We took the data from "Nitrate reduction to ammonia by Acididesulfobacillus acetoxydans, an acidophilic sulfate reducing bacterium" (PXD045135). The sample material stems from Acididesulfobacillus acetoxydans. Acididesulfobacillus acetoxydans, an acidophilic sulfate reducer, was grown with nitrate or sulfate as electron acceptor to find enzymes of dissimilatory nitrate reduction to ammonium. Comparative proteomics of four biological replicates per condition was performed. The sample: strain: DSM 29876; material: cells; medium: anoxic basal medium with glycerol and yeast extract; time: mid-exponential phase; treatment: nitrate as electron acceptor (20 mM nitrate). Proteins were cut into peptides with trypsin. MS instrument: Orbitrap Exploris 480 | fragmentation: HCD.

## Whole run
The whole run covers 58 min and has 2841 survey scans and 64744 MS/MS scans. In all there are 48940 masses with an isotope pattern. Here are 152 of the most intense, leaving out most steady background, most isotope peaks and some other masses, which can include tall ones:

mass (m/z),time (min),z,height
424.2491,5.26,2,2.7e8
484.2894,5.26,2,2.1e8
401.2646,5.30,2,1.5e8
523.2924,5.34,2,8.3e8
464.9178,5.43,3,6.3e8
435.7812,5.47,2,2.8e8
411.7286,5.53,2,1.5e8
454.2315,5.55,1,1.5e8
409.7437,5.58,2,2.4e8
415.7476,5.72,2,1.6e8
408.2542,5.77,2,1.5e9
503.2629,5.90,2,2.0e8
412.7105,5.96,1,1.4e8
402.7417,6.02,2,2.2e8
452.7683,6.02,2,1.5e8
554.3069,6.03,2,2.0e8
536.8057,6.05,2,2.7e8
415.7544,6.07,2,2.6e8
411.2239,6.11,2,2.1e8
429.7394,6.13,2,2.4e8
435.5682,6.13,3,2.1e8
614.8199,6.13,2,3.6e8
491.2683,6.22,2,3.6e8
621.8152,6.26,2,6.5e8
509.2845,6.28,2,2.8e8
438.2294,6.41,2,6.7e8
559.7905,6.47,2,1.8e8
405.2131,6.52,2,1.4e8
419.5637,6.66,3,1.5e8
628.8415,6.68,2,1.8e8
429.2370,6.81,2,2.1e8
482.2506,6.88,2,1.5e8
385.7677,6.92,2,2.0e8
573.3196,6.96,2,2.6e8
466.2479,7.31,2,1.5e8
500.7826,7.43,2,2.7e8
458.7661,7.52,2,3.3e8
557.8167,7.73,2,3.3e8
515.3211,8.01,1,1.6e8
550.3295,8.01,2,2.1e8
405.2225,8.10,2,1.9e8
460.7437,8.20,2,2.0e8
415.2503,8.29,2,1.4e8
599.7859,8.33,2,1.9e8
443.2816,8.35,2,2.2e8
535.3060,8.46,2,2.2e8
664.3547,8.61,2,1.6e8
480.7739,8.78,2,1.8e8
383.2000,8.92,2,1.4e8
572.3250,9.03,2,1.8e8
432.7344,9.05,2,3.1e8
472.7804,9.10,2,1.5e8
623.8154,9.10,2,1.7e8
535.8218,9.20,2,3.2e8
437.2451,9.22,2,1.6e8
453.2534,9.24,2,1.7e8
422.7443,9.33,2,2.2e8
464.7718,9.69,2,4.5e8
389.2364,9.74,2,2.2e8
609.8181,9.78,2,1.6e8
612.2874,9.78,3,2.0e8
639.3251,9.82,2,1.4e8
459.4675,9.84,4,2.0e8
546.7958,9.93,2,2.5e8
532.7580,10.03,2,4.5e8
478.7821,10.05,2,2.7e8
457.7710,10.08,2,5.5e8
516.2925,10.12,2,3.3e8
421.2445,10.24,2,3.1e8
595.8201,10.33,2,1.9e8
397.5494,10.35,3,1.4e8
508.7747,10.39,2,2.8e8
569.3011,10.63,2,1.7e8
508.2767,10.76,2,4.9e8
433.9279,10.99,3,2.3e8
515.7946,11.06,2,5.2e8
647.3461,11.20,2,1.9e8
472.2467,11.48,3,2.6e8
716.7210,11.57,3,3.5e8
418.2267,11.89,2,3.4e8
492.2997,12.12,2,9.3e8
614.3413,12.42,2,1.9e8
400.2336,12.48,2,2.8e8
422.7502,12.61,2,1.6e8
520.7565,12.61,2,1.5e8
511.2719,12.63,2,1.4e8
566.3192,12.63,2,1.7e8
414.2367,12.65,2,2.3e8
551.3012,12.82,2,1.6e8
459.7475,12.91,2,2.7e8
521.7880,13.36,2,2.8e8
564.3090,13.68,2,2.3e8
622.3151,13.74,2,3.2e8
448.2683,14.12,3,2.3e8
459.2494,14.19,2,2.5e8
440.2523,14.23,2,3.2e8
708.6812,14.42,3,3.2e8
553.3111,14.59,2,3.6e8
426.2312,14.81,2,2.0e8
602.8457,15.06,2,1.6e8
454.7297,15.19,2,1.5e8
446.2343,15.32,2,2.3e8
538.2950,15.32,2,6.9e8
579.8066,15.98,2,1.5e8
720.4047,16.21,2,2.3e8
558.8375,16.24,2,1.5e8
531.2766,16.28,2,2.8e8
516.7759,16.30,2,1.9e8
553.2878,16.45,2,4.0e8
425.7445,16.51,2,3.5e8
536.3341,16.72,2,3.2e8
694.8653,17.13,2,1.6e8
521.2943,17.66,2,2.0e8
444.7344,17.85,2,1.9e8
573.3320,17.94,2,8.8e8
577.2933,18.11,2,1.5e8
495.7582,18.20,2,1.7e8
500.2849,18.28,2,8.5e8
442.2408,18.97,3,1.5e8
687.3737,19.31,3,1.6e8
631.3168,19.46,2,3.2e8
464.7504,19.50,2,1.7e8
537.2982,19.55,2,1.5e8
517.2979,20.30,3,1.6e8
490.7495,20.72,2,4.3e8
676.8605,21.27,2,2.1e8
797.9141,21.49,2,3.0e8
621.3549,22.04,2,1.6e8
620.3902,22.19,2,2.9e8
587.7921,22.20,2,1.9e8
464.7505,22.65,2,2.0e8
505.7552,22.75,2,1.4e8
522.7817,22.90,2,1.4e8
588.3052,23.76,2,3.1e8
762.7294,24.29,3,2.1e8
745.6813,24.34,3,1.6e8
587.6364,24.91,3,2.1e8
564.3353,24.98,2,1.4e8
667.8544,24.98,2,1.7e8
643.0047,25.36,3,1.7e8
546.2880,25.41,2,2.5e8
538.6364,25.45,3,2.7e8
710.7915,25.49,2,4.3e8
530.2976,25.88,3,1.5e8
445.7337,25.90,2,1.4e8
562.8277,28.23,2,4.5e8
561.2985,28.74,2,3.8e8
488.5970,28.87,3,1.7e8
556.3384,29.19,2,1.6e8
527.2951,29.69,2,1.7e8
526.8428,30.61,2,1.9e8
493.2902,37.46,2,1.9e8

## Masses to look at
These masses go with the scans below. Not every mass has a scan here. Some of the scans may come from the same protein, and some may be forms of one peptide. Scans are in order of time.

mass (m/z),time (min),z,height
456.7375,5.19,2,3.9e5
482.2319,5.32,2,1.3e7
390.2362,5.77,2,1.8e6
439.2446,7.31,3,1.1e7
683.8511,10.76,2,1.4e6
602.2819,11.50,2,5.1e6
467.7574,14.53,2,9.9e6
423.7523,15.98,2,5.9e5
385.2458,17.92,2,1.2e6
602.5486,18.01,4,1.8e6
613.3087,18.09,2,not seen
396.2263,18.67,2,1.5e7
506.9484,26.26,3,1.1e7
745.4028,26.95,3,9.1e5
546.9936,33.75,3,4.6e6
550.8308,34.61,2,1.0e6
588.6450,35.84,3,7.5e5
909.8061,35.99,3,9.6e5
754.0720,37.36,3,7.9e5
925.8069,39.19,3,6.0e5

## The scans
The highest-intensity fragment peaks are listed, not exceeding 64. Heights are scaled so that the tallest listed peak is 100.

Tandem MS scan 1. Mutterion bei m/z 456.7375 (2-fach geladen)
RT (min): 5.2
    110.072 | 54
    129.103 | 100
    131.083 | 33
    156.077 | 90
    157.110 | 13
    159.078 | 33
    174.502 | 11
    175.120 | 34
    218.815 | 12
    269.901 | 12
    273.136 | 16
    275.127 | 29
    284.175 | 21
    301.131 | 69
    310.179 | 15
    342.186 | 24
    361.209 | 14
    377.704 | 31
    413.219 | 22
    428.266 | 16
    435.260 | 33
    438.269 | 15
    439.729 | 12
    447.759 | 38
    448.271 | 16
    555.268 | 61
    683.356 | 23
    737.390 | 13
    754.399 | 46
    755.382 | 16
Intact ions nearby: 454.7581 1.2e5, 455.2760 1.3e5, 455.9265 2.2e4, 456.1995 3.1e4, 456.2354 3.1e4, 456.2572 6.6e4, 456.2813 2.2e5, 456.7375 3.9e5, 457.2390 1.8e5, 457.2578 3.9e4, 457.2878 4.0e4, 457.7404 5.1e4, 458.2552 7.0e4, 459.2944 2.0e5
Match: SAAKNHER
Confidence in the match: 99%
From: Bifunctional purine biosynthesis protein PurH (purH, A0A8S0VWK8)
Explained peaks:
    110.072 | 54 [imm H]
    129.103 | 100 [none]
    131.083 | 33 [a2]
    156.077 | 90 [none]
    157.110 | 13 [y1-18]
    159.078 | 33 [b2]
    174.502 | 11 [none]
    175.120 | 34 [y1]
    218.815 | 12 [none]
    269.901 | 12 [none]
    273.136 | 16 [none]
    275.127 | 29 [none]
    284.175 | 21 [none]
    301.131 | 69 [none]
    310.179 | 15 [none]
    342.186 | 24 [y5^2]
    361.209 | 14 [none]
    377.704 | 31 [y6^2]
    413.219 | 22 [y7^2]
    428.266 | 16 [none]
    435.260 | 33 [none]
    438.269 | 15 [none]
    439.729 | 12 [none]
    447.759 | 38 [none]
    448.271 | 16 [none]
    555.268 | 61 [y4]
    683.356 | 23 [y5]
    737.390 | 13 [none]
    754.399 | 46 [y6]
    755.382 | 16 [none]

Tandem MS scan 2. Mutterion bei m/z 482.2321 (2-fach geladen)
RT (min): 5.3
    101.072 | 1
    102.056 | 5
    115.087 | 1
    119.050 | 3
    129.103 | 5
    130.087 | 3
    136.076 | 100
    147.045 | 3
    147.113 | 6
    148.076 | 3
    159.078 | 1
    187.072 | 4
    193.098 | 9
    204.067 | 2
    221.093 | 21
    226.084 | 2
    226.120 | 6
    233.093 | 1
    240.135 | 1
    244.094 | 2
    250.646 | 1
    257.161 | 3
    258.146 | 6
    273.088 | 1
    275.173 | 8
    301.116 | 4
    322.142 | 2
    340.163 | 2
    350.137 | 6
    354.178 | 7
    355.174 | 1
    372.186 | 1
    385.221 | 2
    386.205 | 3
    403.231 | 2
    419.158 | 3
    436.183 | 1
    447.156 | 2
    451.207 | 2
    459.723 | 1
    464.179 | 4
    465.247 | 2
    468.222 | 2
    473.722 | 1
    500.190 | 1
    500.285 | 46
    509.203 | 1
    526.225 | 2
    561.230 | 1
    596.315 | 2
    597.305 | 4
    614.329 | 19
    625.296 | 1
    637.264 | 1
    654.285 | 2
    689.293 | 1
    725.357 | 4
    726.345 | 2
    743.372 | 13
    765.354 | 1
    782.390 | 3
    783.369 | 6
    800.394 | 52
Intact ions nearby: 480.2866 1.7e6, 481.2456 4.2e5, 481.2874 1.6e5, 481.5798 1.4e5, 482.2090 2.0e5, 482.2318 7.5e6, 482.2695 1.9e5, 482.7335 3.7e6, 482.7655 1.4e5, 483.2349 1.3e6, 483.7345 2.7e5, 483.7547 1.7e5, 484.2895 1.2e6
Match: YGENPQQK
Confidence in the match: 99%
From: Bifunctional purine biosynthesis protein PurH (purH, A0A8S0VWK8)
Explained peaks:
    101.072 | 1 [imm Q]
    102.056 | 5 [imm E]
    115.087 | 1 [none]
    119.050 | 3 [none]
    129.103 | 5 [y1-18]
    130.087 | 3 [y1-17]
    136.076 | 100 [imm Y]
    147.045 | 3 [none]
    147.113 | 6 [y1]
    148.076 | 3 [none]
    159.078 | 1 [internal GE-28]
    187.072 | 4 [internal GE]
    193.098 | 9 [a2]
    204.067 | 2 [none]
    221.093 | 21 [b2]
    226.084 | 2 [internal EN-18]
    226.120 | 6 [internal PQ]
    233.093 | 1 [none]
    240.135 | 1 [none]
    244.094 | 2 [internal EN]
    250.646 | 1 [y4^2]
    257.161 | 3 [y2-18]
    258.146 | 6 [y2-17]
    273.088 | 1 [none]
    275.173 | 8 [y2]
    301.116 | 4 [internal GEN]
    322.142 | 2 [a3]
    340.163 | 2 [internal NPQ]
    350.137 | 6 [b3]
    354.178 | 7 [internal PQQ]
    355.174 | 1 [none]
    372.186 | 1 [y6^2]
    385.221 | 2 [y3-18]
    386.205 | 3 [y3-17]
    403.231 | 2 [y3]
    419.158 | 3 [none]
    436.183 | 1 [a4]
    447.156 | 2 [b4-17]
    451.207 | 2 [none]
    459.723 | 1 [none]
    464.179 | 4 [b4]
    465.247 | 2 [none]
    468.222 | 2 [internal NPQQ]
    473.722 | 1 [parent-17^2]
    500.190 | 1 [none]
    500.285 | 46 [y4]
    509.203 | 1 [none]
    526.225 | 2 [none]
    561.230 | 1 [b5]
    596.315 | 2 [none]
    597.305 | 4 [y5-17]
    614.329 | 19 [y5]
    625.296 | 1 [none]
    637.264 | 1 [none]
    654.285 | 2 [none]
    689.293 | 1 [b6]
    725.357 | 4 [y6-18]
    726.345 | 2 [y6-17]
    743.372 | 13 [y6]
    765.354 | 1 [none]
    782.390 | 3 [y7-18]
    783.369 | 6 [y7-17]
    800.394 | 52 [y7]

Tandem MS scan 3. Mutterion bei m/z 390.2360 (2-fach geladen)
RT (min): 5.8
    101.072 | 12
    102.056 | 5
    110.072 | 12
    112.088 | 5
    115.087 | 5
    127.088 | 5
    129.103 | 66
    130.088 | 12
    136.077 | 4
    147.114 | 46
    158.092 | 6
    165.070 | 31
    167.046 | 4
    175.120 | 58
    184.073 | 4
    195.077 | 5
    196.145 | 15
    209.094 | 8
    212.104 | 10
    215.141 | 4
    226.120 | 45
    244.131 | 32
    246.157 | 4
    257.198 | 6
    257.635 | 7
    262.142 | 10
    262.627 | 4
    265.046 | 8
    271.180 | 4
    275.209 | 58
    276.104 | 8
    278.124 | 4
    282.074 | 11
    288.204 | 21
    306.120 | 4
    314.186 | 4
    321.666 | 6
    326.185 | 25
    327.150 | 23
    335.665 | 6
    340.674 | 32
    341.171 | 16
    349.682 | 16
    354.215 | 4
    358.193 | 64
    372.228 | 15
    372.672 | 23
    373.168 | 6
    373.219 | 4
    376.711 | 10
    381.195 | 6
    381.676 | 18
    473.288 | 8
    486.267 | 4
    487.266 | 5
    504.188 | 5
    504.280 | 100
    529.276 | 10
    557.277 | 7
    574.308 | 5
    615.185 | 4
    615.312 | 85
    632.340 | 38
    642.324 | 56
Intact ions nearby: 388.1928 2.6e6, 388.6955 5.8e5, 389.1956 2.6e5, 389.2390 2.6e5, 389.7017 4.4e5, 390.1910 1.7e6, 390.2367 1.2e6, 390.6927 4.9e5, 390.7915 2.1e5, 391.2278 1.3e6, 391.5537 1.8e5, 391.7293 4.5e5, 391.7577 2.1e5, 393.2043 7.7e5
Match: unidentified

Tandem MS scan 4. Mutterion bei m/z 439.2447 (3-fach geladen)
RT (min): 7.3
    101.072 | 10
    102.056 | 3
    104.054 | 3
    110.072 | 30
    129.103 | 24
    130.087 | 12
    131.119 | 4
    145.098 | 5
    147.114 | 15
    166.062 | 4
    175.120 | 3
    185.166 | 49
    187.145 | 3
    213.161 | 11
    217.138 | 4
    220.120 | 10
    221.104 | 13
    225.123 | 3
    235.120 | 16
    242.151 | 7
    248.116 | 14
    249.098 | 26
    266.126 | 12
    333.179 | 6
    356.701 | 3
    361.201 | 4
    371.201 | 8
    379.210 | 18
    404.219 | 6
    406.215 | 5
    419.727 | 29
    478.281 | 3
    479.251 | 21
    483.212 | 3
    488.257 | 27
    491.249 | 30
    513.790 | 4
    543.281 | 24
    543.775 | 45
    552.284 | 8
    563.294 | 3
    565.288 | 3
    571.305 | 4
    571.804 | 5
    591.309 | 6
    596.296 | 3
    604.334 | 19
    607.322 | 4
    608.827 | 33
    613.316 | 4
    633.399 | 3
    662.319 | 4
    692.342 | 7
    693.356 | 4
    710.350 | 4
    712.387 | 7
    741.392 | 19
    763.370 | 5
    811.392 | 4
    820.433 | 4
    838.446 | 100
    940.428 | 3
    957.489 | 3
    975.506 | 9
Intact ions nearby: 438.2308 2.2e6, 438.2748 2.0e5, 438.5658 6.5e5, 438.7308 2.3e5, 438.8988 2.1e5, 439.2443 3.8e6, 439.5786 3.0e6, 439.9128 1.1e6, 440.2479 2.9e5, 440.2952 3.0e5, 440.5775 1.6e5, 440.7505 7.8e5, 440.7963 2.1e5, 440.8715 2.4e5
Match: VLQHPHISAGEK
Confidence in the match: 99%
From: ATP synthase subunit delta (atpH, A0A8S0W6C7)
Explained peaks:
    101.072 | 10 [imm Q]
    102.056 | 3 [imm E]
    104.054 | 3 [none]
    110.072 | 30 [imm H]
    129.103 | 24 [y1-18]
    130.087 | 12 [y1-17]
    131.119 | 4 [none]
    145.098 | 5 [none]
    147.114 | 15 [y1]
    166.062 | 4 [none]
    175.120 | 3 [none]
    185.166 | 49 [a2]
    187.145 | 3 [none]
    213.161 | 11 [b2]
    217.138 | 4 [none]
    220.120 | 10 [none]
    221.104 | 13 [none]
    225.123 | 3 [none]
    235.120 | 16 [internal HP]
    242.151 | 7 [internal LQ]
    248.116 | 14 [none]
    249.098 | 26 [none]
    266.126 | 12 [internal QH]
    333.179 | 6 [y3]
    356.701 | 3 [b6^2]
    361.201 | 4 [none]
    371.201 | 8 [y7^2]
    379.210 | 18 [internal LQH]
    404.219 | 6 [y4]
    406.215 | 5 [none]
    419.727 | 29 [y8^2]
    478.281 | 3 [b4]
    479.251 | 21 [y9-18^2]
    483.212 | 3 [none]
    488.257 | 27 [y9^2]
    491.249 | 30 [y5]
    513.790 | 4 [none]
    543.281 | 24 [y10-18^2]
    543.775 | 45 [y10-17^2]
    552.284 | 8 [y10^2]
    563.294 | 3 [internal PHISAG]
    565.288 | 3 [none]
    571.305 | 4 [none]
    571.804 | 5 [none]
    591.309 | 6 [none]
    596.296 | 3 [none]
    604.334 | 19 [y6]
    607.322 | 4 [none]
    608.827 | 33 [y11^2]
    613.316 | 4 [none]
    633.399 | 3 [none]
    662.319 | 4 [none]
    692.342 | 7 [none]
    693.356 | 4 [none]
    710.350 | 4 [none]
    712.387 | 7 [b6]
    741.392 | 19 [y7]
    763.370 | 5 [none]
    811.392 | 4 [none]
    820.433 | 4 [y8-18]
    838.446 | 100 [y8]
    940.428 | 3 [none]
    957.489 | 3 [y9-18]
    975.506 | 9 [y9]

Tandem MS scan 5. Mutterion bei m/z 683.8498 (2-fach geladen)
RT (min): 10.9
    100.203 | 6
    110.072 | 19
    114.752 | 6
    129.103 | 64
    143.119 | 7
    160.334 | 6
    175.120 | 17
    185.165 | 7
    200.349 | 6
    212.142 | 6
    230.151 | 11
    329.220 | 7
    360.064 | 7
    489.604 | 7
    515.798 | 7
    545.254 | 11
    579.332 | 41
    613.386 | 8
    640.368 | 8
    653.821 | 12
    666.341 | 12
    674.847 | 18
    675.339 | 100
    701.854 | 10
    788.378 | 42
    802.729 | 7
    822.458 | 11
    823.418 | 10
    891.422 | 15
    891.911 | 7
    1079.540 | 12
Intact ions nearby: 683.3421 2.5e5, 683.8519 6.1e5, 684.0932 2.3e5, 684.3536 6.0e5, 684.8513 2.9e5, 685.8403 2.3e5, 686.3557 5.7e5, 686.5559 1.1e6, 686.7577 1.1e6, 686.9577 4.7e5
Match: MRQEKDFLGSR
Confidence in the match: 90%
From: Aspartate ammonia-lyase (DEACI_0064, A0A8S0WDQ2)
Explained peaks:
    100.203 | 6 [none]
    110.072 | 19 [none]
    114.752 | 6 [none]
    129.103 | 64 [none]
    143.119 | 7 [none]
    160.334 | 6 [none]
    175.120 | 17 [y1]
    185.165 | 7 [none]
    200.349 | 6 [none]
    212.142 | 6 [none]
    230.151 | 11 [none]
    329.220 | 7 [none]
    360.064 | 7 [none]
    489.604 | 7 [none]
    515.798 | 7 [none]
    545.254 | 11 [b4]
    579.332 | 41 [y5]
    613.386 | 8 [none]
    640.368 | 8 [none]
    653.821 | 12 [none]
    666.341 | 12 [none]
    674.847 | 18 [parent-18^2]
    675.339 | 100 [parent-17^2]
    701.854 | 10 [none]
    788.378 | 42 [b6]
    802.729 | 7 [none]
    822.458 | 11 [y7]
    823.418 | 10 [none]
    891.422 | 15 [none]
    891.911 | 7 [none]
    1079.540 | 12 [y9]

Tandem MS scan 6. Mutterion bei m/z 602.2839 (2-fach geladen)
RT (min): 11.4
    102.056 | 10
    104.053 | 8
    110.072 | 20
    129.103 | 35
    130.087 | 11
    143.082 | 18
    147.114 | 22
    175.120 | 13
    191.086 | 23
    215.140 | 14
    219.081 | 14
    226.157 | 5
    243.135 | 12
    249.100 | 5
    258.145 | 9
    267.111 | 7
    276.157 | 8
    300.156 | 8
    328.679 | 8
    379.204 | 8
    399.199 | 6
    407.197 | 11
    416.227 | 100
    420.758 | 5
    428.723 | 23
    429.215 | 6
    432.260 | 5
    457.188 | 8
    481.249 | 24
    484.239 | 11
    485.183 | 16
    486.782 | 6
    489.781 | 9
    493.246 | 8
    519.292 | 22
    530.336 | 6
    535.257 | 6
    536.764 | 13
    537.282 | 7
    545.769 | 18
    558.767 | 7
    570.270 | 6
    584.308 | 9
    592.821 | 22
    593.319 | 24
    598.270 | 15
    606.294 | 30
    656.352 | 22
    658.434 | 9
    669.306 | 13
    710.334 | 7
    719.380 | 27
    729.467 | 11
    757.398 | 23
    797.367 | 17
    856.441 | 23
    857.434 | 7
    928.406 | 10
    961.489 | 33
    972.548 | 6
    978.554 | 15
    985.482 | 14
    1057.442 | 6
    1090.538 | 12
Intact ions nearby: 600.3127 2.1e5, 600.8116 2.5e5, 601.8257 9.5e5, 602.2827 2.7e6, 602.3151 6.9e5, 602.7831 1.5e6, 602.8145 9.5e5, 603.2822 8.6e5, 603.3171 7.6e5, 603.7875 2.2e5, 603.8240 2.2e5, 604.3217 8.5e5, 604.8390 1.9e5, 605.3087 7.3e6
Match: SMEHLAQMEK
Confidence in the match: 99%
From: Bifunctional purine biosynthesis protein PurH (purH, A0A8S0VWK8)
Explained peaks:
    102.056 | 10 [imm E]
    104.053 | 8 [imm M]
    110.072 | 20 [imm H]
    129.103 | 35 [y1-18]
    130.087 | 11 [y1-17]
    143.082 | 18 [none]
    147.114 | 22 [y1]
    175.120 | 13 [none]
    191.086 | 23 [a2]
    215.140 | 14 [none]
    219.081 | 14 [b2]
    226.157 | 5 [none]
    243.135 | 12 [none]
    249.100 | 5 [none]
    258.145 | 9 [y2-18]
    267.111 | 7 [none]
    276.157 | 8 [y2]
    300.156 | 8 [none]
    328.679 | 8 [none]
    379.204 | 8 [none]
    399.199 | 6 [none]
    407.197 | 11 [y3]
    416.227 | 100 [none]
    420.758 | 5 [none]
    428.723 | 23 [y7^2]
    429.215 | 6 [none]
    432.260 | 5 [none]
    457.188 | 8 [a4]
    481.249 | 24 [none]
    484.239 | 11 [y8-18^2]
    485.183 | 16 [b4]
    486.782 | 6 [none]
    489.781 | 9 [none]
    493.246 | 8 [y8^2]
    519.292 | 22 [none]
    530.336 | 6 [none]
    535.257 | 6 [y4]
    536.764 | 13 [none]
    537.282 | 7 [none]
    545.769 | 18 [none]
    558.767 | 7 [y9^2]
    570.270 | 6 [a5]
    584.308 | 9 [none]
    592.821 | 22 [none]
    593.319 | 24 [none]
    598.270 | 15 [b5]
    606.294 | 30 [y5]
    656.352 | 22 [none]
    658.434 | 9 [none]
    669.306 | 13 [b6]
    710.334 | 7 [none]
    719.380 | 27 [y6]
    729.467 | 11 [none]
    757.398 | 23 [none]
    797.367 | 17 [b7]
    856.441 | 23 [y7]
    857.434 | 7 [none]
    928.406 | 10 [b8]
    961.489 | 33 [none]
    972.548 | 6 [none]
    978.554 | 15 [none]
    985.482 | 14 [y8]
    1057.442 | 6 [b9]
    1090.538 | 12 [none]
Another precursor seems to contribute: IEGFTHSVSAR, charge 2, m/z 602.31; its peaks: 175.120 -> y1 | 243.135 -> b2 | 300.156 -> b3 | 432.260 -> y4 | 519.292 -> y5 | 656.352 -> y6 | 757.398 -> y7 | 961.489 -> y9 | 1090.538 -> y10

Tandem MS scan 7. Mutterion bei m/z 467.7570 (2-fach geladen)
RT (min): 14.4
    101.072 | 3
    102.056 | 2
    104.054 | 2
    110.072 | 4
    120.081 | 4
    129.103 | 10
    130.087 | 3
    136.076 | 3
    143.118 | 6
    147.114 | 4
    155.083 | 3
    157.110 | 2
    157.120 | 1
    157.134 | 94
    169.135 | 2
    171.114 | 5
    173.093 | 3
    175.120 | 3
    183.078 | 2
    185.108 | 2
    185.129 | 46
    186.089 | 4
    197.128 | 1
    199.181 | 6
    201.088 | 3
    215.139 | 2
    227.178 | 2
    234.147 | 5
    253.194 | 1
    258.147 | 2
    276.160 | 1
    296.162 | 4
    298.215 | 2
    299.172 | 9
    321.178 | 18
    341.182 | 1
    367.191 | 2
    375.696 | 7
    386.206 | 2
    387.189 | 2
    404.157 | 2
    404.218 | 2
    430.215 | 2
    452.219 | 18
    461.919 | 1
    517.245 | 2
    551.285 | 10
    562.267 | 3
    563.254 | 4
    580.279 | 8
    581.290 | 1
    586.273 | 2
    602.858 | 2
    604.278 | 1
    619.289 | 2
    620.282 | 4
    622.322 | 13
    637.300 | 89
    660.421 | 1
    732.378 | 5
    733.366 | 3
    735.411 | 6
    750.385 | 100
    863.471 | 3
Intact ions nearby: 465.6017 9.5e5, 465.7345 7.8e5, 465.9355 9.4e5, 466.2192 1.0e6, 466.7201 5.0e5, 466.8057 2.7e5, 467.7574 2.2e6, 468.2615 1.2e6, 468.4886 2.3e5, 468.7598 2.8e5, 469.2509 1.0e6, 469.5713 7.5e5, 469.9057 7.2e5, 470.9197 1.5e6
Match: ALLGQMSSK
Confidence in the match: 99%
From: ABC transporter, solute-binding protein (DEACI_0476, A0A8S0Y4U6)
Explained peaks:
    101.072 | 3 [imm Q]
    102.056 | 2 [none]
    104.054 | 2 [imm M]
    110.072 | 4 [none]
    120.081 | 4 [none]
    129.103 | 10 [y1-18]
    130.087 | 3 [y1-17]
    136.076 | 3 [none]
    143.118 | 6 [internal LG-28]
    147.114 | 4 [y1]
    155.083 | 3 [none]
    157.110 | 2 [none]
    157.120 | 1 [none]
    157.134 | 94 [a2]
    169.135 | 2 [none]
    171.114 | 5 [internal LG]
    173.093 | 3 [none]
    175.120 | 3 [none]
    183.078 | 2 [none]
    185.108 | 2 [none]
    185.129 | 46 [b2]
    186.089 | 4 [internal GQ]
    197.128 | 1 [none]
    199.181 | 6 [internal LL-28]
    201.088 | 3 [none]
    215.139 | 2 [none]
    227.178 | 2 [internal LL]
    234.147 | 5 [y2]
    253.194 | 1 [none]
    258.147 | 2 [none]
    276.160 | 1 [none]
    296.162 | 4 [none]
    298.215 | 2 [b3]
    299.172 | 9 [internal LGQ]
    321.178 | 18 [y3]
    341.182 | 1 [none]
    367.191 | 2 [none]
    375.696 | 7 [y7^2]
    386.206 | 2 [none]
    387.189 | 2 [none]
    404.157 | 2 [none]
    404.218 | 2 [none]
    430.215 | 2 [internal LGQM]
    452.219 | 18 [y4]
    461.919 | 1 [none]
    517.245 | 2 [none]
    551.285 | 10 [none]
    562.267 | 3 [y5-18]
    563.254 | 4 [y5-17]
    580.279 | 8 [y5]
    581.290 | 1 [none]
    586.273 | 2 [none]
    602.858 | 2 [none]
    604.278 | 1 [none]
    619.289 | 2 [y6-18]
    620.282 | 4 [none]
    622.322 | 13 [none]
    637.300 | 89 [y6]
    660.421 | 1 [none]
    732.378 | 5 [y7-18]
    733.366 | 3 [y7-17]
    735.411 | 6 [none]
    750.385 | 100 [y7]
    863.471 | 3 [y8]

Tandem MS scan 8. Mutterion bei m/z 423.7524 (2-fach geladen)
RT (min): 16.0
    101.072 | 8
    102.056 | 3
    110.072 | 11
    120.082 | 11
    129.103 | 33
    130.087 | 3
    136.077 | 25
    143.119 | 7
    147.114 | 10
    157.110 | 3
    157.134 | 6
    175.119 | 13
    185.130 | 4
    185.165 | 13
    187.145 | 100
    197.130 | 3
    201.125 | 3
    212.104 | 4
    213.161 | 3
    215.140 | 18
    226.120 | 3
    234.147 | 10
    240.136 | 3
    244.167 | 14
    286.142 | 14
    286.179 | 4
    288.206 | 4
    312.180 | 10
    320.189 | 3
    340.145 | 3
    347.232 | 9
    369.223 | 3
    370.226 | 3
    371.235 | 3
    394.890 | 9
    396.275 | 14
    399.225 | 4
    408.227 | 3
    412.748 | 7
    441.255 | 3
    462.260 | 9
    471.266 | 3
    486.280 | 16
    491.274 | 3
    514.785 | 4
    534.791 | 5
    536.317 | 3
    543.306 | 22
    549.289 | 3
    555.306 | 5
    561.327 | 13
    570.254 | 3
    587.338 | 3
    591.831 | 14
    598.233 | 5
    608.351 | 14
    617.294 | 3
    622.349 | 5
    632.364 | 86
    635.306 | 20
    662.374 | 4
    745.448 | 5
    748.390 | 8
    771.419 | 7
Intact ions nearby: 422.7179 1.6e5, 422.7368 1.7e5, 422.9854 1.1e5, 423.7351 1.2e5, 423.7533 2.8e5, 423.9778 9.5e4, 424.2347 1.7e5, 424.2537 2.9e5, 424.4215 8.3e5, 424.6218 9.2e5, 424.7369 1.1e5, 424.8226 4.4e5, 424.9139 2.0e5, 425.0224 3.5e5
Match: TLAVDLSK
Confidence in the match: 99%
From: Aspartate ammonia-lyase (DEACI_0064, A0A8S0WDQ2)
Explained peaks:
    101.072 | 8 [none]
    102.056 | 3 [none]
    110.072 | 11 [none]
    120.082 | 11 [none]
    129.103 | 33 [y1-18]
    130.087 | 3 [y1-17]
    136.077 | 25 [none]
    143.119 | 7 [none]
    147.114 | 10 [y1]
    157.110 | 3 [none]
    157.134 | 6 [internal LA-28]
    175.119 | 13 [none]
    185.130 | 4 [internal LA]
    185.165 | 13 [none]
    187.145 | 100 [a2]
    197.130 | 3 [b2-18]
    201.125 | 3 [internal LS]
    212.104 | 4 [none]
    213.161 | 3 [none]
    215.140 | 18 [b2]
    226.120 | 3 [none]
    234.147 | 10 [y2]
    240.136 | 3 [none]
    244.167 | 14 [none]
    286.142 | 14 [internal AVD]
    286.179 | 4 [b3]
    288.206 | 4 [none]
    312.180 | 10 [none]
    320.189 | 3 [none]
    340.145 | 3 [none]
    347.232 | 9 [y3]
    369.223 | 3 [none]
    370.226 | 3 [none]
    371.235 | 3 [none]
    394.890 | 9 [none]
    396.275 | 14 [none]
    399.225 | 4 [internal LAVD]
    408.227 | 3 [none]
    412.748 | 7 [none]
    441.255 | 3 [none]
    462.260 | 9 [y4]
    471.266 | 3 [none]
    486.280 | 16 [none]
    491.274 | 3 [none]
    514.785 | 4 [none]
    534.791 | 5 [none]
    536.317 | 3 [none]
    543.306 | 22 [none]
    549.289 | 3 [none]
    555.306 | 5 [none]
    561.327 | 13 [y5]
    570.254 | 3 [none]
    587.338 | 3 [none]
    591.831 | 14 [none]
    598.233 | 5 [none]
    608.351 | 14 [none]
    617.294 | 3 [none]
    622.349 | 5 [none]
    632.364 | 86 [y6]
    635.306 | 20 [none]
    662.374 | 4 [none]
    745.448 | 5 [y7]
    748.390 | 8 [none]
    771.419 | 7 [none]

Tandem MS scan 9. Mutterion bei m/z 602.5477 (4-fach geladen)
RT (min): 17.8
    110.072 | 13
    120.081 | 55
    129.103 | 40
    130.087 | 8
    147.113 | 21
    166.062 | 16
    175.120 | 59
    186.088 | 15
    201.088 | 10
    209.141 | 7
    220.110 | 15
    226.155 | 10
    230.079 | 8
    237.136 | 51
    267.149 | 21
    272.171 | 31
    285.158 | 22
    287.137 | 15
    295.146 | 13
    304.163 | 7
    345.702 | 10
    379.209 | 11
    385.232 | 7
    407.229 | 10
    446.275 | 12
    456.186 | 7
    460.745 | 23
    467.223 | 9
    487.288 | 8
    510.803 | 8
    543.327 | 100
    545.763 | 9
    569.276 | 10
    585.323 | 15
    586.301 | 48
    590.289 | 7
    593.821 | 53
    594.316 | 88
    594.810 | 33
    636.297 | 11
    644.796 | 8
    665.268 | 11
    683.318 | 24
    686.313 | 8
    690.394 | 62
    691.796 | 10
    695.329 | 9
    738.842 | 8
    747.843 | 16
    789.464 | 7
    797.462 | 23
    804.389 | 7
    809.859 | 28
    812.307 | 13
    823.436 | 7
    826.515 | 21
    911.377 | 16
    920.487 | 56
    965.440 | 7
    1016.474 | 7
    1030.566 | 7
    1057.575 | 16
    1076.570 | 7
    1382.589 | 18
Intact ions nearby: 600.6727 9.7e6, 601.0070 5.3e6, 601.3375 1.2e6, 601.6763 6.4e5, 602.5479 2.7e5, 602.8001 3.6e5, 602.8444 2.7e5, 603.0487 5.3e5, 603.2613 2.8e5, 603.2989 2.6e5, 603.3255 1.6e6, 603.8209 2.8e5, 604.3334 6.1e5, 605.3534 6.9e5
Match: VHPNSHVNMGQSTNDVFPTAVR
Confidence in the match: 90%
From: Aspartate ammonia-lyase (DEACI_0064, A0A8S0WDQ2)
Explained peaks:
    110.072 | 13 [imm H]
    120.081 | 55 [imm F]
    129.103 | 40 [none]
    130.087 | 8 [none]
    147.113 | 21 [none]
    166.062 | 16 [none]
    175.120 | 59 [y1]
    186.088 | 15 [none]
    201.088 | 10 [none]
    209.141 | 7 [a2]
    220.110 | 15 [none]
    226.155 | 10 [none]
    230.079 | 8 [none]
    237.136 | 51 [b2]
    267.149 | 21 [none]
    272.171 | 31 [y5^2]
    285.158 | 22 [none]
    287.137 | 15 [none]
    295.146 | 13 [none]
    304.163 | 7 [none]
    345.702 | 10 [y6^2]
    379.209 | 11 [none]
    385.232 | 7 [none]
    407.229 | 10 [none]
    446.275 | 12 [y4]
    456.186 | 7 [none]
    460.745 | 23 [none]
    467.223 | 9 [none]
    487.288 | 8 [none]
    510.803 | 8 [none]
    543.327 | 100 [y5]
    545.763 | 9 [none]
    569.276 | 10 [none]
    585.323 | 15 [none]
    586.301 | 48 [none]
    590.289 | 7 [none]
    593.821 | 53 [none]
    594.316 | 88 [none]
    594.810 | 33 [y11-18^2]
    636.297 | 11 [none]
    644.796 | 8 [b12^2]
    665.268 | 11 [none]
    683.318 | 24 [none]
    686.313 | 8 [b13-18^2]
    690.394 | 62 [y6]
    691.796 | 10 [none]
    695.329 | 9 [b13^2]
    738.842 | 8 [none]
    747.843 | 16 [none]
    789.464 | 7 [y7]
    797.462 | 23 [none]
    804.389 | 7 [none]
    809.859 | 28 [b15^2]
    812.307 | 13 [none]
    823.436 | 7 [none]
    826.515 | 21 [none]
    911.377 | 16 [none]
    920.487 | 56 [none]
    965.440 | 7 [none]
    1016.474 | 7 [b9]
    1030.566 | 7 [none]
    1057.575 | 16 [none]
    1076.570 | 7 [none]
    1382.589 | 18 [none]

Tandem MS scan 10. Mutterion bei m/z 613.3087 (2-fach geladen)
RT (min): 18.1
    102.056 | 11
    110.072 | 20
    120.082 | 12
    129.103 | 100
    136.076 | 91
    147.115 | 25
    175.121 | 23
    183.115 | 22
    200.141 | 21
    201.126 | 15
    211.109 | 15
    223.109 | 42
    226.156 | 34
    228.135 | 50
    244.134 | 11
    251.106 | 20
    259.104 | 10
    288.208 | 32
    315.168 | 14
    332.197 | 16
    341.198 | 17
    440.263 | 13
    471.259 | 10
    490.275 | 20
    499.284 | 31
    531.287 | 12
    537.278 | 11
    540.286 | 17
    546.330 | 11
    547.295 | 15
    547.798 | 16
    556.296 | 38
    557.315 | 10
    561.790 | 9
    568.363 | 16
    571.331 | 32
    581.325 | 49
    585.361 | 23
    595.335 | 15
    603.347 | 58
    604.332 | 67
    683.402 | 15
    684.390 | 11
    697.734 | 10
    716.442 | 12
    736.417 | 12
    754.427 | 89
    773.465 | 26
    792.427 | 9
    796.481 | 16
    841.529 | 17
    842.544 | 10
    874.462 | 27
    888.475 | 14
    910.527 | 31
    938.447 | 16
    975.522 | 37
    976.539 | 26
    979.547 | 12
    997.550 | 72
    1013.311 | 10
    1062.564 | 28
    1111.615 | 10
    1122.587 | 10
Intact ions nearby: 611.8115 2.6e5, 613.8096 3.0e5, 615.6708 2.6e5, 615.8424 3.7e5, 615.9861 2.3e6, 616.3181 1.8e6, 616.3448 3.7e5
Match: YSSDGLGTLAGGK
Confidence in the match: 99%
From: Bifunctional purine biosynthesis protein PurH (purH, A0A8S0VWK8)
Explained peaks:
    102.056 | 11 [none]
    110.072 | 20 [none]
    120.082 | 12 [none]
    129.103 | 100 [y1-18]
    136.076 | 91 [imm Y]
    147.115 | 25 [y1]
    175.121 | 23 [none]
    183.115 | 22 [none]
    200.141 | 21 [none]
    201.126 | 15 [none]
    211.109 | 15 [none]
    223.109 | 42 [a2]
    226.156 | 34 [none]
    228.135 | 50 [internal GLG]
    244.134 | 11 [y3-17]
    251.106 | 20 [b2]
    259.104 | 10 [none]
    288.208 | 32 [none]
    315.168 | 14 [y4-17]
    332.197 | 16 [y4]
    341.198 | 17 [none]
    440.263 | 13 [none]
    471.259 | 10 [none]
    490.275 | 20 [none]
    499.284 | 31 [none]
    531.287 | 12 [none]
    537.278 | 11 [none]
    540.286 | 17 [none]
    546.330 | 11 [y6]
    547.295 | 15 [none]
    547.798 | 16 [none]
    556.296 | 38 [none]
    557.315 | 10 [none]
    561.790 | 9 [none]
    568.363 | 16 [none]
    571.331 | 32 [none]
    581.325 | 49 [none]
    585.361 | 23 [none]
    595.335 | 15 [none]
    603.347 | 58 [y7]
    604.332 | 67 [none]
    683.402 | 15 [none]
    684.390 | 11 [none]
    697.734 | 10 [none]
    716.442 | 12 [y8]
    736.417 | 12 [none]
    754.427 | 89 [none]
    773.465 | 26 [y9]
    792.427 | 9 [none]
    796.481 | 16 [none]
    841.529 | 17 [none]
    842.544 | 10 [none]
    874.462 | 27 [none]
    888.475 | 14 [y10]
    910.527 | 31 [none]
    938.447 | 16 [none]
    975.522 | 37 [y11]
    976.539 | 26 [none]
    979.547 | 12 [none]
    997.550 | 72 [none]
    1013.311 | 10 [none]
    1062.564 | 28 [y12]
    1111.615 | 10 [none]
    1122.587 | 10 [none]

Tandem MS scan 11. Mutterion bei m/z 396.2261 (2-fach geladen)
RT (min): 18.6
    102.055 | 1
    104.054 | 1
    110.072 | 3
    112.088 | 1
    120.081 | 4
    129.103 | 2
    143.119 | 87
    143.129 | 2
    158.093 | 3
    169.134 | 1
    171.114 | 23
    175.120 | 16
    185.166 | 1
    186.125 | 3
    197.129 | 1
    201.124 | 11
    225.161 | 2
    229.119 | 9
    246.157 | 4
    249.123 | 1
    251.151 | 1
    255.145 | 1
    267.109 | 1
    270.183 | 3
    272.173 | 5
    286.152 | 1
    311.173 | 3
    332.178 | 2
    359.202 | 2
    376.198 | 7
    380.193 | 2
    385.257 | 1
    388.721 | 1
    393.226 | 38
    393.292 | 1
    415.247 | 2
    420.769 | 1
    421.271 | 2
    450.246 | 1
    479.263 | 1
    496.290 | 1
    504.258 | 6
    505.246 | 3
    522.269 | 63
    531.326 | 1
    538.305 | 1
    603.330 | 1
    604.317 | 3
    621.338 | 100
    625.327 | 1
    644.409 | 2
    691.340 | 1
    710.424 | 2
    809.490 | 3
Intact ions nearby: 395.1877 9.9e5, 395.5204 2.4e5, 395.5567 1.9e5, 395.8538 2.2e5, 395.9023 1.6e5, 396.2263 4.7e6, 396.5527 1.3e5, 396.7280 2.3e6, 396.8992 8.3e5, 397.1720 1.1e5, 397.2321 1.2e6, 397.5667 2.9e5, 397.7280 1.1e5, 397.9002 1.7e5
Match: GIVEFAR
Confidence in the match: 99%
From: Bifunctional purine biosynthesis protein PurH (purH, A0A8S0VWK8)
Explained peaks:
    102.055 | 1 [imm E]
    104.054 | 1 [none]
    110.072 | 3 [none]
    112.088 | 1 [imm R-17]
    120.081 | 4 [imm F]
    129.103 | 2 [none]
    143.119 | 87 [a2]
    143.129 | 2 [none]
    158.093 | 3 [y1-17]
    169.134 | 1 [none]
    171.114 | 23 [b2]
    175.120 | 16 [y1]
    185.166 | 1 [none]
    186.125 | 3 [none]
    197.129 | 1 [none]
    201.124 | 11 [internal VE-28]
    225.161 | 2 [none]
    229.119 | 9 [internal VE]
    246.157 | 4 [y2]
    249.123 | 1 [none]
    251.151 | 1 [none]
    255.145 | 1 [none]
    267.109 | 1 [none]
    270.183 | 3 [b3]
    272.173 | 5 [none]
    286.152 | 1 [none]
    311.173 | 3 [y5^2]
    332.178 | 2 [none]
    359.202 | 2 [y6-17^2]
    376.198 | 7 [y3-17]
    380.193 | 2 [none]
    385.257 | 1 [none]
    388.721 | 1 [none]
    393.226 | 38 [y3]
    393.292 | 1 [none]
    415.247 | 2 [none]
    420.769 | 1 [none]
    421.271 | 2 [none]
    450.246 | 1 [none]
    479.263 | 1 [none]
    496.290 | 1 [none]
    504.258 | 6 [y4-18]
    505.246 | 3 [y4-17]
    522.269 | 63 [y4]
    531.326 | 1 [none]
    538.305 | 1 [none]
    603.330 | 1 [y5-18]
    604.317 | 3 [y5-17]
    621.338 | 100 [y5]
    625.327 | 1 [none]
    644.409 | 2 [none]
    691.340 | 1 [none]
    710.424 | 2 [none]
    809.490 | 3 [none]

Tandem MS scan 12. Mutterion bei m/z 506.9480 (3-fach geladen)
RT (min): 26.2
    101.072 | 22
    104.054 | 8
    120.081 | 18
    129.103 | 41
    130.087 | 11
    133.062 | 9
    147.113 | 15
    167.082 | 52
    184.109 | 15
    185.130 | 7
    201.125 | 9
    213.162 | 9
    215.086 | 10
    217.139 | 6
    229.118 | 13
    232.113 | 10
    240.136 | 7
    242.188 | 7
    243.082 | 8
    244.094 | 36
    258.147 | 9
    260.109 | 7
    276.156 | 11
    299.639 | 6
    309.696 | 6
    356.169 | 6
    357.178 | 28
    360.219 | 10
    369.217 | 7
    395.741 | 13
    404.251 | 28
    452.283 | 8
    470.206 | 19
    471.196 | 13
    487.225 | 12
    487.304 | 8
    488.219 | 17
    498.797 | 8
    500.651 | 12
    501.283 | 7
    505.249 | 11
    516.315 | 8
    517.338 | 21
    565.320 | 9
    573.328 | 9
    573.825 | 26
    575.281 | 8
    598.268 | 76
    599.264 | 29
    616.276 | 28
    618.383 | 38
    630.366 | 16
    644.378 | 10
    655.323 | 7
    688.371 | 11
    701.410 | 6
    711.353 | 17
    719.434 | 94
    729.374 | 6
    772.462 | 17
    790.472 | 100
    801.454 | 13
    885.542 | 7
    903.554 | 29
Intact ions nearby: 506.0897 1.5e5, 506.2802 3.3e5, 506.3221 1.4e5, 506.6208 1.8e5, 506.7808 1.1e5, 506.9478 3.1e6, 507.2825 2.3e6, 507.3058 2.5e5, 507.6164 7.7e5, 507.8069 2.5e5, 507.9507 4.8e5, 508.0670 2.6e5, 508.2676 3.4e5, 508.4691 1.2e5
Match: QMLDQIATTLKEK
Confidence in the match: 99%
From: ABC transporter, solute-binding protein (DEACI_0476, A0A8S0Y4U6)
Explained peaks:
    101.072 | 22 [a1]
    104.054 | 8 [imm M]
    120.081 | 18 [none]
    129.103 | 41 [y1-18]
    130.087 | 11 [y1-17]
    133.062 | 9 [none]
    147.113 | 15 [y1]
    167.082 | 52 [none]
    184.109 | 15 [none]
    185.130 | 7 [internal IA]
    201.125 | 9 [internal LD-28]
    213.162 | 9 [none]
    215.086 | 10 [none]
    217.139 | 6 [none]
    229.118 | 13 [internal LD]
    232.113 | 10 [a2]
    240.136 | 7 [none]
    242.188 | 7 [internal LK]
    243.082 | 8 [b2-17]
    244.094 | 36 [internal DQ]
    258.147 | 9 [y2-18]
    260.109 | 7 [b2]
    276.156 | 11 [y2]
    299.639 | 6 [none]
    309.696 | 6 [y5^2]
    356.169 | 6 [b3-17]
    357.178 | 28 [internal LDQ]
    360.219 | 10 [y6^2]
    369.217 | 7 [none]
    395.741 | 13 [y7^2]
    404.251 | 28 [y3]
    452.283 | 8 [y8^2]
    470.206 | 19 [b4-18]
    471.196 | 13 [b4-17]
    487.225 | 12 [none]
    487.304 | 8 [none]
    488.219 | 17 [b4]
    498.797 | 8 [none]
    500.651 | 12 [none]
    501.283 | 7 [none]
    505.249 | 11 [none]
    516.315 | 8 [y9^2]
    517.338 | 21 [y4]
    565.320 | 9 [none]
    573.328 | 9 [none]
    573.825 | 26 [y10^2]
    575.281 | 8 [none]
    598.268 | 76 [b5-18]
    599.264 | 29 [none]
    616.276 | 28 [b5]
    618.383 | 38 [y5]
    630.366 | 16 [y11^2]
    644.378 | 10 [none]
    655.323 | 7 [none]
    688.371 | 11 [none]
    701.410 | 6 [none]
    711.353 | 17 [b6-18]
    719.434 | 94 [y6]
    729.374 | 6 [b6]
    772.462 | 17 [y7-18]
    790.472 | 100 [y7]
    801.454 | 13 [none]
    885.542 | 7 [y8-18]
    903.554 | 29 [y8]

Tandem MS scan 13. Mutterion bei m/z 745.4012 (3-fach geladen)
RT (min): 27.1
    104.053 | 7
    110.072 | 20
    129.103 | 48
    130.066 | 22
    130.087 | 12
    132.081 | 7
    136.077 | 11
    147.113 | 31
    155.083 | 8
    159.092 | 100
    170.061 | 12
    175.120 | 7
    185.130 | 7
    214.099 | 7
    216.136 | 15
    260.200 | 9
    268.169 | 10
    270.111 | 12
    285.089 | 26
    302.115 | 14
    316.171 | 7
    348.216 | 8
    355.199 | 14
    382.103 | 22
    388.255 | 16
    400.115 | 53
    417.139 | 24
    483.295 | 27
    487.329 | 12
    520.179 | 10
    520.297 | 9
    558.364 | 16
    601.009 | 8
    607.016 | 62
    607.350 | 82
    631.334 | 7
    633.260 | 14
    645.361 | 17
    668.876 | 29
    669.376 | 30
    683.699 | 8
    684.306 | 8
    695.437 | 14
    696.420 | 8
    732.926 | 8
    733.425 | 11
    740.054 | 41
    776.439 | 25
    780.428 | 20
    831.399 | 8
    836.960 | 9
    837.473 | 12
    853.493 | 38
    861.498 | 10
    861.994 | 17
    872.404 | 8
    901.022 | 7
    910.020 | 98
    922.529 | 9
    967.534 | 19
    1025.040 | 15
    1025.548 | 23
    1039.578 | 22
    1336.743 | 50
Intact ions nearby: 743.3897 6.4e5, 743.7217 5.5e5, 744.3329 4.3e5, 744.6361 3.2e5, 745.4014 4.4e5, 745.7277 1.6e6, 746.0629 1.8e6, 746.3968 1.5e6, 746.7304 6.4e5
Match: none found

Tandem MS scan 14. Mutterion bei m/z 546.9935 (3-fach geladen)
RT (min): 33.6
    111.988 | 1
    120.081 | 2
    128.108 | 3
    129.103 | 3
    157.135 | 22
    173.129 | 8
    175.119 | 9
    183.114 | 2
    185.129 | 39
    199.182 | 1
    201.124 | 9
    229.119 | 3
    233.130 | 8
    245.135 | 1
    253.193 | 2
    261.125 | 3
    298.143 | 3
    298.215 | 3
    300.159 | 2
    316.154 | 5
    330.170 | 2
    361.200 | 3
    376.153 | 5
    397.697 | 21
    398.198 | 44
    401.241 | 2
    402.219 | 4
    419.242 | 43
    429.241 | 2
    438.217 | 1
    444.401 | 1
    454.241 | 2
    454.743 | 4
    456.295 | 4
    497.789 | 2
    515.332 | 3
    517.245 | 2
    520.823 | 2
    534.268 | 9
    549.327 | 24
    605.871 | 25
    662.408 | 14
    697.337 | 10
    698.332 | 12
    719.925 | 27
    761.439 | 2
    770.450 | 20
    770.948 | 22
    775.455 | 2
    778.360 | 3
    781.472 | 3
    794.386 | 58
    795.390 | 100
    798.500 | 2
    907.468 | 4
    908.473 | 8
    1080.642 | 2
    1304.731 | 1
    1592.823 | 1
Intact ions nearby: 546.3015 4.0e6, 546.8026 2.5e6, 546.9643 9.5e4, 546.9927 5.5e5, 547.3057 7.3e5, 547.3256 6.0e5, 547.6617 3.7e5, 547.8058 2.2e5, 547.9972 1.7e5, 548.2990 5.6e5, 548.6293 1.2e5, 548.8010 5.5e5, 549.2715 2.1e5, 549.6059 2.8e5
Match: VTDILGEISGLPLRR
Confidence in the match: 99%
From: Aspartate ammonia-lyase (DEACI_0064, A0A8S0WDQ2)
Explained peaks:
    111.988 | 1 [none]
    120.081 | 2 [none]
    128.108 | 3 [none]
    129.103 | 3 [none]
    157.135 | 22 [none]
    173.129 | 8 [a2]
    175.119 | 9 [y1]
    183.114 | 2 [b2-18]
    185.129 | 39 [none]
    199.182 | 1 [none]
    201.124 | 9 [b2]
    229.119 | 3 [none]
    233.130 | 8 [none]
    245.135 | 1 [none]
    253.193 | 2 [none]
    261.125 | 3 [none]
    298.143 | 3 [b3-18]
    298.215 | 3 [none]
    300.159 | 2 [internal LGE]
    316.154 | 5 [b3]
    330.170 | 2 [internal TDI]
    361.200 | 3 [none]
    376.153 | 5 [none]
    397.697 | 21 [none]
    398.198 | 44 [none]
    401.241 | 2 [a4]
    402.219 | 4 [none]
    419.242 | 43 [none]
    429.241 | 2 [b4]
    438.217 | 1 [none]
    444.401 | 1 [none]
    454.241 | 2 [none]
    454.743 | 4 [none]
    456.295 | 4 [y8^2]
    497.789 | 2 [none]
    515.332 | 3 [none]
    517.245 | 2 [none]
    520.823 | 2 [y9^2]
    534.268 | 9 [none]
    549.327 | 24 [y10^2]
    605.871 | 25 [y11^2]
    662.408 | 14 [y12^2]
    697.337 | 10 [none]
    698.332 | 12 [none]
    719.925 | 27 [y13^2]
    761.439 | 2 [y14-18^2]
    770.450 | 20 [y14^2]
    770.948 | 22 [y14^2 isotope]
    775.455 | 2 [none]
    778.360 | 3 [none]
    781.472 | 3 [y7-17]
    794.386 | 58 [none]
    795.390 | 100 [none]
    798.500 | 2 [y7]
    907.468 | 4 [none]
    908.473 | 8 [none]
    1080.642 | 2 [none]
    1304.731 | 1 [none]
    1592.823 | 1 [none]
Another precursor seems to contribute: ALIPYDPFR, charge 2, m/z 546.30; its peaks: 185.129 -> b2 | 298.215 -> b3 | 419.242 -> y3 | 534.268 -> y4 | 697.337 -> y5 | 794.386 -> y6 | 907.468 -> y7

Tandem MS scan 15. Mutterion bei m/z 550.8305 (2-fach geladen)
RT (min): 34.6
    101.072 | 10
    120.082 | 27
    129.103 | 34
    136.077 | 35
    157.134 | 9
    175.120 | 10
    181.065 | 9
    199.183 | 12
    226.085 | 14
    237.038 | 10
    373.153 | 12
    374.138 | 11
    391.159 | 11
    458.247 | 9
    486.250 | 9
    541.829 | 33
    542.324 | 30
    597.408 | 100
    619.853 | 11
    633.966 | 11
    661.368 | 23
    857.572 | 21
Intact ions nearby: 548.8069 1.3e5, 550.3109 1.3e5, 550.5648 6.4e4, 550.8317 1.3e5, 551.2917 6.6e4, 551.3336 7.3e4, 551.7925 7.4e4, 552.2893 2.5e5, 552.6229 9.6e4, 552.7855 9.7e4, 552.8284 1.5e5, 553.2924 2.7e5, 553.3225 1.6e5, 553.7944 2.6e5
Match: QDFLPLIVR
Confidence in the match: 95%
From: ATP synthase subunit delta (atpH, A0A8S0W6C7)
Explained peaks:
    101.072 | 10 [a1]
    120.082 | 27 [imm F]
    129.103 | 34 [none]
    136.077 | 35 [none]
    157.134 | 9 [none]
    175.120 | 10 [y1]
    181.065 | 9 [none]
    199.183 | 12 [none]
    226.085 | 14 [b2-18]
    237.038 | 10 [none]
    373.153 | 12 [b3-18]
    374.138 | 11 [b3-17]
    391.159 | 11 [b3]
    458.247 | 9 [none]
    486.250 | 9 [none]
    541.829 | 33 [parent-18^2]
    542.324 | 30 [parent-17^2]
    597.408 | 100 [y5]
    619.853 | 11 [none]
    633.966 | 11 [none]
    661.368 | 23 [none]
    857.572 | 21 [y7]

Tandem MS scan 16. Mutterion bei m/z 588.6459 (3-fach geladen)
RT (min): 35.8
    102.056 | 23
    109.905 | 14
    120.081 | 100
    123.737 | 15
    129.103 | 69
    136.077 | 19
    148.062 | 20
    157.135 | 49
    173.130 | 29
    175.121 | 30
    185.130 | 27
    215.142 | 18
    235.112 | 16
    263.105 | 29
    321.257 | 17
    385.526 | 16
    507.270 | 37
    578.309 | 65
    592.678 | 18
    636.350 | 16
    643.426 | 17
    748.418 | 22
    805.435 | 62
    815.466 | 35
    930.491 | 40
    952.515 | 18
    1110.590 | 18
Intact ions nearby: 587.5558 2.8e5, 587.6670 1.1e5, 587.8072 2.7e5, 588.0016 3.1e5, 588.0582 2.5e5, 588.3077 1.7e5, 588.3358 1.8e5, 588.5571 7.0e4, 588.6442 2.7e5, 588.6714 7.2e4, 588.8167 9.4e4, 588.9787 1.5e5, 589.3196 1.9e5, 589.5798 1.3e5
Match: ALASDPVSAFGGIAAFNR
Confidence in the match: 90%
From: Bifunctional purine biosynthesis protein PurH (purH, A0A8S0VWK8)
Explained peaks:
    102.056 | 23 [none]
    109.905 | 14 [none]
    120.081 | 100 [imm F]
    123.737 | 15 [none]
    129.103 | 69 [none]
    136.077 | 19 [none]
    148.062 | 20 [none]
    157.135 | 49 [a2]
    173.130 | 29 [none]
    175.121 | 30 [y1]
    185.130 | 27 [b2]
    215.142 | 18 [none]
    235.112 | 16 [none]
    263.105 | 29 [none]
    321.257 | 17 [none]
    385.526 | 16 [none]
    507.270 | 37 [y4]
    578.309 | 65 [y5]
    592.678 | 18 [none]
    636.350 | 16 [b7-18]
    643.426 | 17 [none]
    748.418 | 22 [y7]
    805.435 | 62 [y8]
    815.466 | 35 [none]
    930.491 | 40 [none]
    952.515 | 18 [y9]
    1110.590 | 18 [y11]

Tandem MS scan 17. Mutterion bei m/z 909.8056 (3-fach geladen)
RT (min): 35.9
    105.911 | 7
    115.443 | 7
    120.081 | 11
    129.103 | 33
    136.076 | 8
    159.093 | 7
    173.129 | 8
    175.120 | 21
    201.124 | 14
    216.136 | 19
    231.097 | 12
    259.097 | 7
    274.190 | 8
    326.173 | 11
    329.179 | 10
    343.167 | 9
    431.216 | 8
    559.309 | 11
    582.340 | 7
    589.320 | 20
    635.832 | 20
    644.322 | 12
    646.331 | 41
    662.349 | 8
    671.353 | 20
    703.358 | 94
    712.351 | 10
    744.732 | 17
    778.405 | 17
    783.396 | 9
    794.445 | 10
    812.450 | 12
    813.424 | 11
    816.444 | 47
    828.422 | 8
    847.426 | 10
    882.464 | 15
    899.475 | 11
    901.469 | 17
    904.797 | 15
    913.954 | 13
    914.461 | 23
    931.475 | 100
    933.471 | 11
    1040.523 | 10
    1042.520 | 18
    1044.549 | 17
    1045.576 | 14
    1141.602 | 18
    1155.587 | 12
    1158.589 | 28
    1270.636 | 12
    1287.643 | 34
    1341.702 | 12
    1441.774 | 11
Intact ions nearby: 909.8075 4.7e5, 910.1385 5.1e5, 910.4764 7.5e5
Match: ETISKPGVSLEEAVENIDIGGPSMVR
Confidence in the match: 99%
From: Bifunctional purine biosynthesis protein PurH (purH, A0A8S0VWK8)
Explained peaks:
    105.911 | 7 [none]
    115.443 | 7 [none]
    120.081 | 11 [none]
    129.103 | 33 [none]
    136.076 | 8 [none]
    159.093 | 7 [none]
    173.129 | 8 [internal IS-28]
    175.120 | 21 [y1]
    201.124 | 14 [internal IS]
    216.136 | 19 [internal SK]
    231.097 | 12 [b2]
    259.097 | 7 [none]
    274.190 | 8 [y2]
    326.173 | 11 [b3-18]
    329.179 | 10 [none]
    343.167 | 9 [none]
    431.216 | 8 [b4]
    559.309 | 11 [b5]
    582.340 | 7 [none]
    589.320 | 20 [y5]
    635.832 | 20 [b12^2]
    644.322 | 12 [y12^2]
    646.331 | 41 [y6]
    662.349 | 8 [b13-18^2]
    671.353 | 20 [b13^2]
    703.358 | 94 [y7]
    712.351 | 10 [none]
    744.732 | 17 [none]
    778.405 | 17 [none]
    783.396 | 9 [none]
    794.445 | 10 [b8-18]
    812.450 | 12 [b8]
    813.424 | 11 [none]
    816.444 | 47 [y8]
    828.422 | 8 [none]
    847.426 | 10 [none]
    882.464 | 15 [b9-17]
    899.475 | 11 [b9]
    901.469 | 17 [none]
    904.797 | 15 [none]
    913.954 | 13 [none]
    914.461 | 23 [none]
    931.475 | 100 [y9]
    933.471 | 11 [none]
    1040.523 | 10 [none]
    1042.520 | 18 [none]
    1044.549 | 17 [y10]
    1045.576 | 14 [none]
    1141.602 | 18 [b11]
    1155.587 | 12 [none]
    1158.589 | 28 [y11]
    1270.636 | 12 [b12]
    1287.643 | 34 [y12]
    1341.702 | 12 [b13]
    1441.774 | 11 [none]

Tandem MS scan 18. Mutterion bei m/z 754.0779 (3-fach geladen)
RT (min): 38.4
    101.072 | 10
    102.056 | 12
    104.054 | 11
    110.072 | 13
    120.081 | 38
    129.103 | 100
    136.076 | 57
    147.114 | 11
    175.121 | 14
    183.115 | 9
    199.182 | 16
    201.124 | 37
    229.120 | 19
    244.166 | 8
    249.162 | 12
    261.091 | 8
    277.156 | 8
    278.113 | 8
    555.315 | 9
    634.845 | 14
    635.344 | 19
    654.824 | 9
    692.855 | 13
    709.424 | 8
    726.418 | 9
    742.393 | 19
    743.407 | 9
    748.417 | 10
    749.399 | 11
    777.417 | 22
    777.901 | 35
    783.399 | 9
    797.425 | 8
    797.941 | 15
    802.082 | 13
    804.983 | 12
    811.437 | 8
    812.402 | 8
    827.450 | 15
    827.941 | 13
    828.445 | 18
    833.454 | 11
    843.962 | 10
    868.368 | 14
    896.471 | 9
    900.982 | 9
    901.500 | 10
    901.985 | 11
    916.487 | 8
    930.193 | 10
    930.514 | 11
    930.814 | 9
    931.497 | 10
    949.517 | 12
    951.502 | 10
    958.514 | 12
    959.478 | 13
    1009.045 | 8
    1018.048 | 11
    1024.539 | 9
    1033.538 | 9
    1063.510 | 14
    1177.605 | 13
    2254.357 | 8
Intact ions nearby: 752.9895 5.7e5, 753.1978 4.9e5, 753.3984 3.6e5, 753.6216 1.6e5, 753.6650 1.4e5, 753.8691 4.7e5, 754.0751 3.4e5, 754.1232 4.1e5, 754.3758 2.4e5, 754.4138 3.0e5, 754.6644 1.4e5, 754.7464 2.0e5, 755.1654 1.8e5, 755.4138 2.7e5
Match: none found

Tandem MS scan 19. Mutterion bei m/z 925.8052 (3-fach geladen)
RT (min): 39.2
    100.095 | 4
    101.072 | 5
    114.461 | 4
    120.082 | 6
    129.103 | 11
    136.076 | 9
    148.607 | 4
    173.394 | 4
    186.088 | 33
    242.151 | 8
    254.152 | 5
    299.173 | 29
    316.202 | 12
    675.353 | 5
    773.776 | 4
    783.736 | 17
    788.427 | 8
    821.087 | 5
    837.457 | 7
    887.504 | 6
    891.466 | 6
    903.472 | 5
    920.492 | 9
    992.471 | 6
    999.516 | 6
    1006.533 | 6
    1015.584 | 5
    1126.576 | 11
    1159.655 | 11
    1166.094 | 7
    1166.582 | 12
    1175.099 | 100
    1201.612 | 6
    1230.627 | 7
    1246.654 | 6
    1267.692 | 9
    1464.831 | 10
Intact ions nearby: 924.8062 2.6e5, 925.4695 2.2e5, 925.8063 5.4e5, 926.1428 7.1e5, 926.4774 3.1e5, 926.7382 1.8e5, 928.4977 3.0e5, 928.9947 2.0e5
Match: ANLQPPTTFAEFEKDAQVLTNAQNK
Confidence in the match: 90%
From: ABC transporter, solute-binding protein (DEACI_0476, A0A8S0Y4U6)
Explained peaks:
    100.095 | 4 [none]
    101.072 | 5 [imm Q]
    114.461 | 4 [none]
    120.082 | 6 [imm F]
    129.103 | 11 [y1-18]
    136.076 | 9 [none]
    148.607 | 4 [none]
    173.394 | 4 [none]
    186.088 | 33 [b2]
    242.151 | 8 [internal LQ]
    254.152 | 5 [none]
    299.173 | 29 [b3]
    316.202 | 12 [none]
    675.353 | 5 [y6]
    773.776 | 4 [none]
    783.736 | 17 [none]
    788.427 | 8 [y7]
    821.087 | 5 [none]
    837.457 | 7 [none]
    887.504 | 6 [y8]
    891.466 | 6 [none]
    903.472 | 5 [y16^2]
    920.492 | 9 [none]
    992.471 | 6 [none]
    999.516 | 6 [none]
    1006.533 | 6 [none]
    1015.584 | 5 [none]
    1126.576 | 11 [y20^2]
    1159.655 | 11 [none]
    1166.094 | 7 [y21-18^2]
    1166.582 | 12 [y21-17^2]
    1175.099 | 100 [y21^2]
    1201.612 | 6 [y11]
    1230.627 | 7 [y22-17^2]
    1246.654 | 6 [none]
    1267.692 | 9 [none]
    1464.831 | 10 [none]

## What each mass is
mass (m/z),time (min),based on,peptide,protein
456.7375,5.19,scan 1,SAAKNHER,purH
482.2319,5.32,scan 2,YGENPQQK,purH
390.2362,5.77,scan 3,no label,-
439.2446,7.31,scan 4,VLQHPHISAGEK,atpH
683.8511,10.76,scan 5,MRQEKDFLGSR,Aspartate ammonia-lyase (A0A8S0WDQ2)
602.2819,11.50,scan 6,SMEHLAQMEK,purH
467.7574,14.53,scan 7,ALLGQMSSK,"ABC transporter, solute-binding protein (A0A8S0Y4U6)"
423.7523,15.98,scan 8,TLAVDLSK,Aspartate ammonia-lyase (A0A8S0WDQ2)
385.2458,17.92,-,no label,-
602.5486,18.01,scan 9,VHPNSHVNMGQSTNDVFPTAVR,Aspartate ammonia-lyase (A0A8S0WDQ2)
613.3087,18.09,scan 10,YSSDGLGTLAGGK,purH
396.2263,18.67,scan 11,GIVEFAR,purH
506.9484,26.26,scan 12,QMLDQIATTLKEK,"ABC transporter, solute-binding protein (A0A8S0Y4U6)"
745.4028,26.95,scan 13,no label,-
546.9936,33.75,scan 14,VTDILGEISGLPLRR,Aspartate ammonia-lyase (A0A8S0WDQ2)
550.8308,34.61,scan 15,QDFLPLIVR,atpH
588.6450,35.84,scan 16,ALASDPVSAFGGIAAFNR,purH
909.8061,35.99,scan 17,ETISKPGVSLEEAVENIDIGGPSMVR,purH
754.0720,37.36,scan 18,no label,-
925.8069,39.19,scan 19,ANLQPPTTFAEFEKDAQVLTNAQNK,"ABC transporter, solute-binding protein (A0A8S0Y4U6)"

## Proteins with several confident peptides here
- Scans 1, 2, 6, 10, 11, 16 and 17: 7 peptides of Bifunctional purine biosynthesis protein PurH (purH, A0A8S0VWK8). These scans cover residues 14-20, 79-88, 106-139, 215-222, 226-238 and 292-309 of its 510 residues.
- Scans 4 and 15: 2 peptides of ATP synthase subunit delta (atpH, A0A8S0W6C7). These scans cover residues 47-58 and 87-95 of its 184 residues.
- Scans 5, 8, 9 and 14: 4 peptides of Aspartate ammonia-lyase (DEACI_0064, A0A8S0WDQ2). These scans cover residues 1-11, 125-146, 242-256 and 279-286 of its 468 residues.
- Scans 7, 12 and 19: 3 peptides of ABC transporter, solute-binding protein (DEACI_0476, A0A8S0Y4U6). These scans cover residues 184-208 and 418-439 of its 439 residues.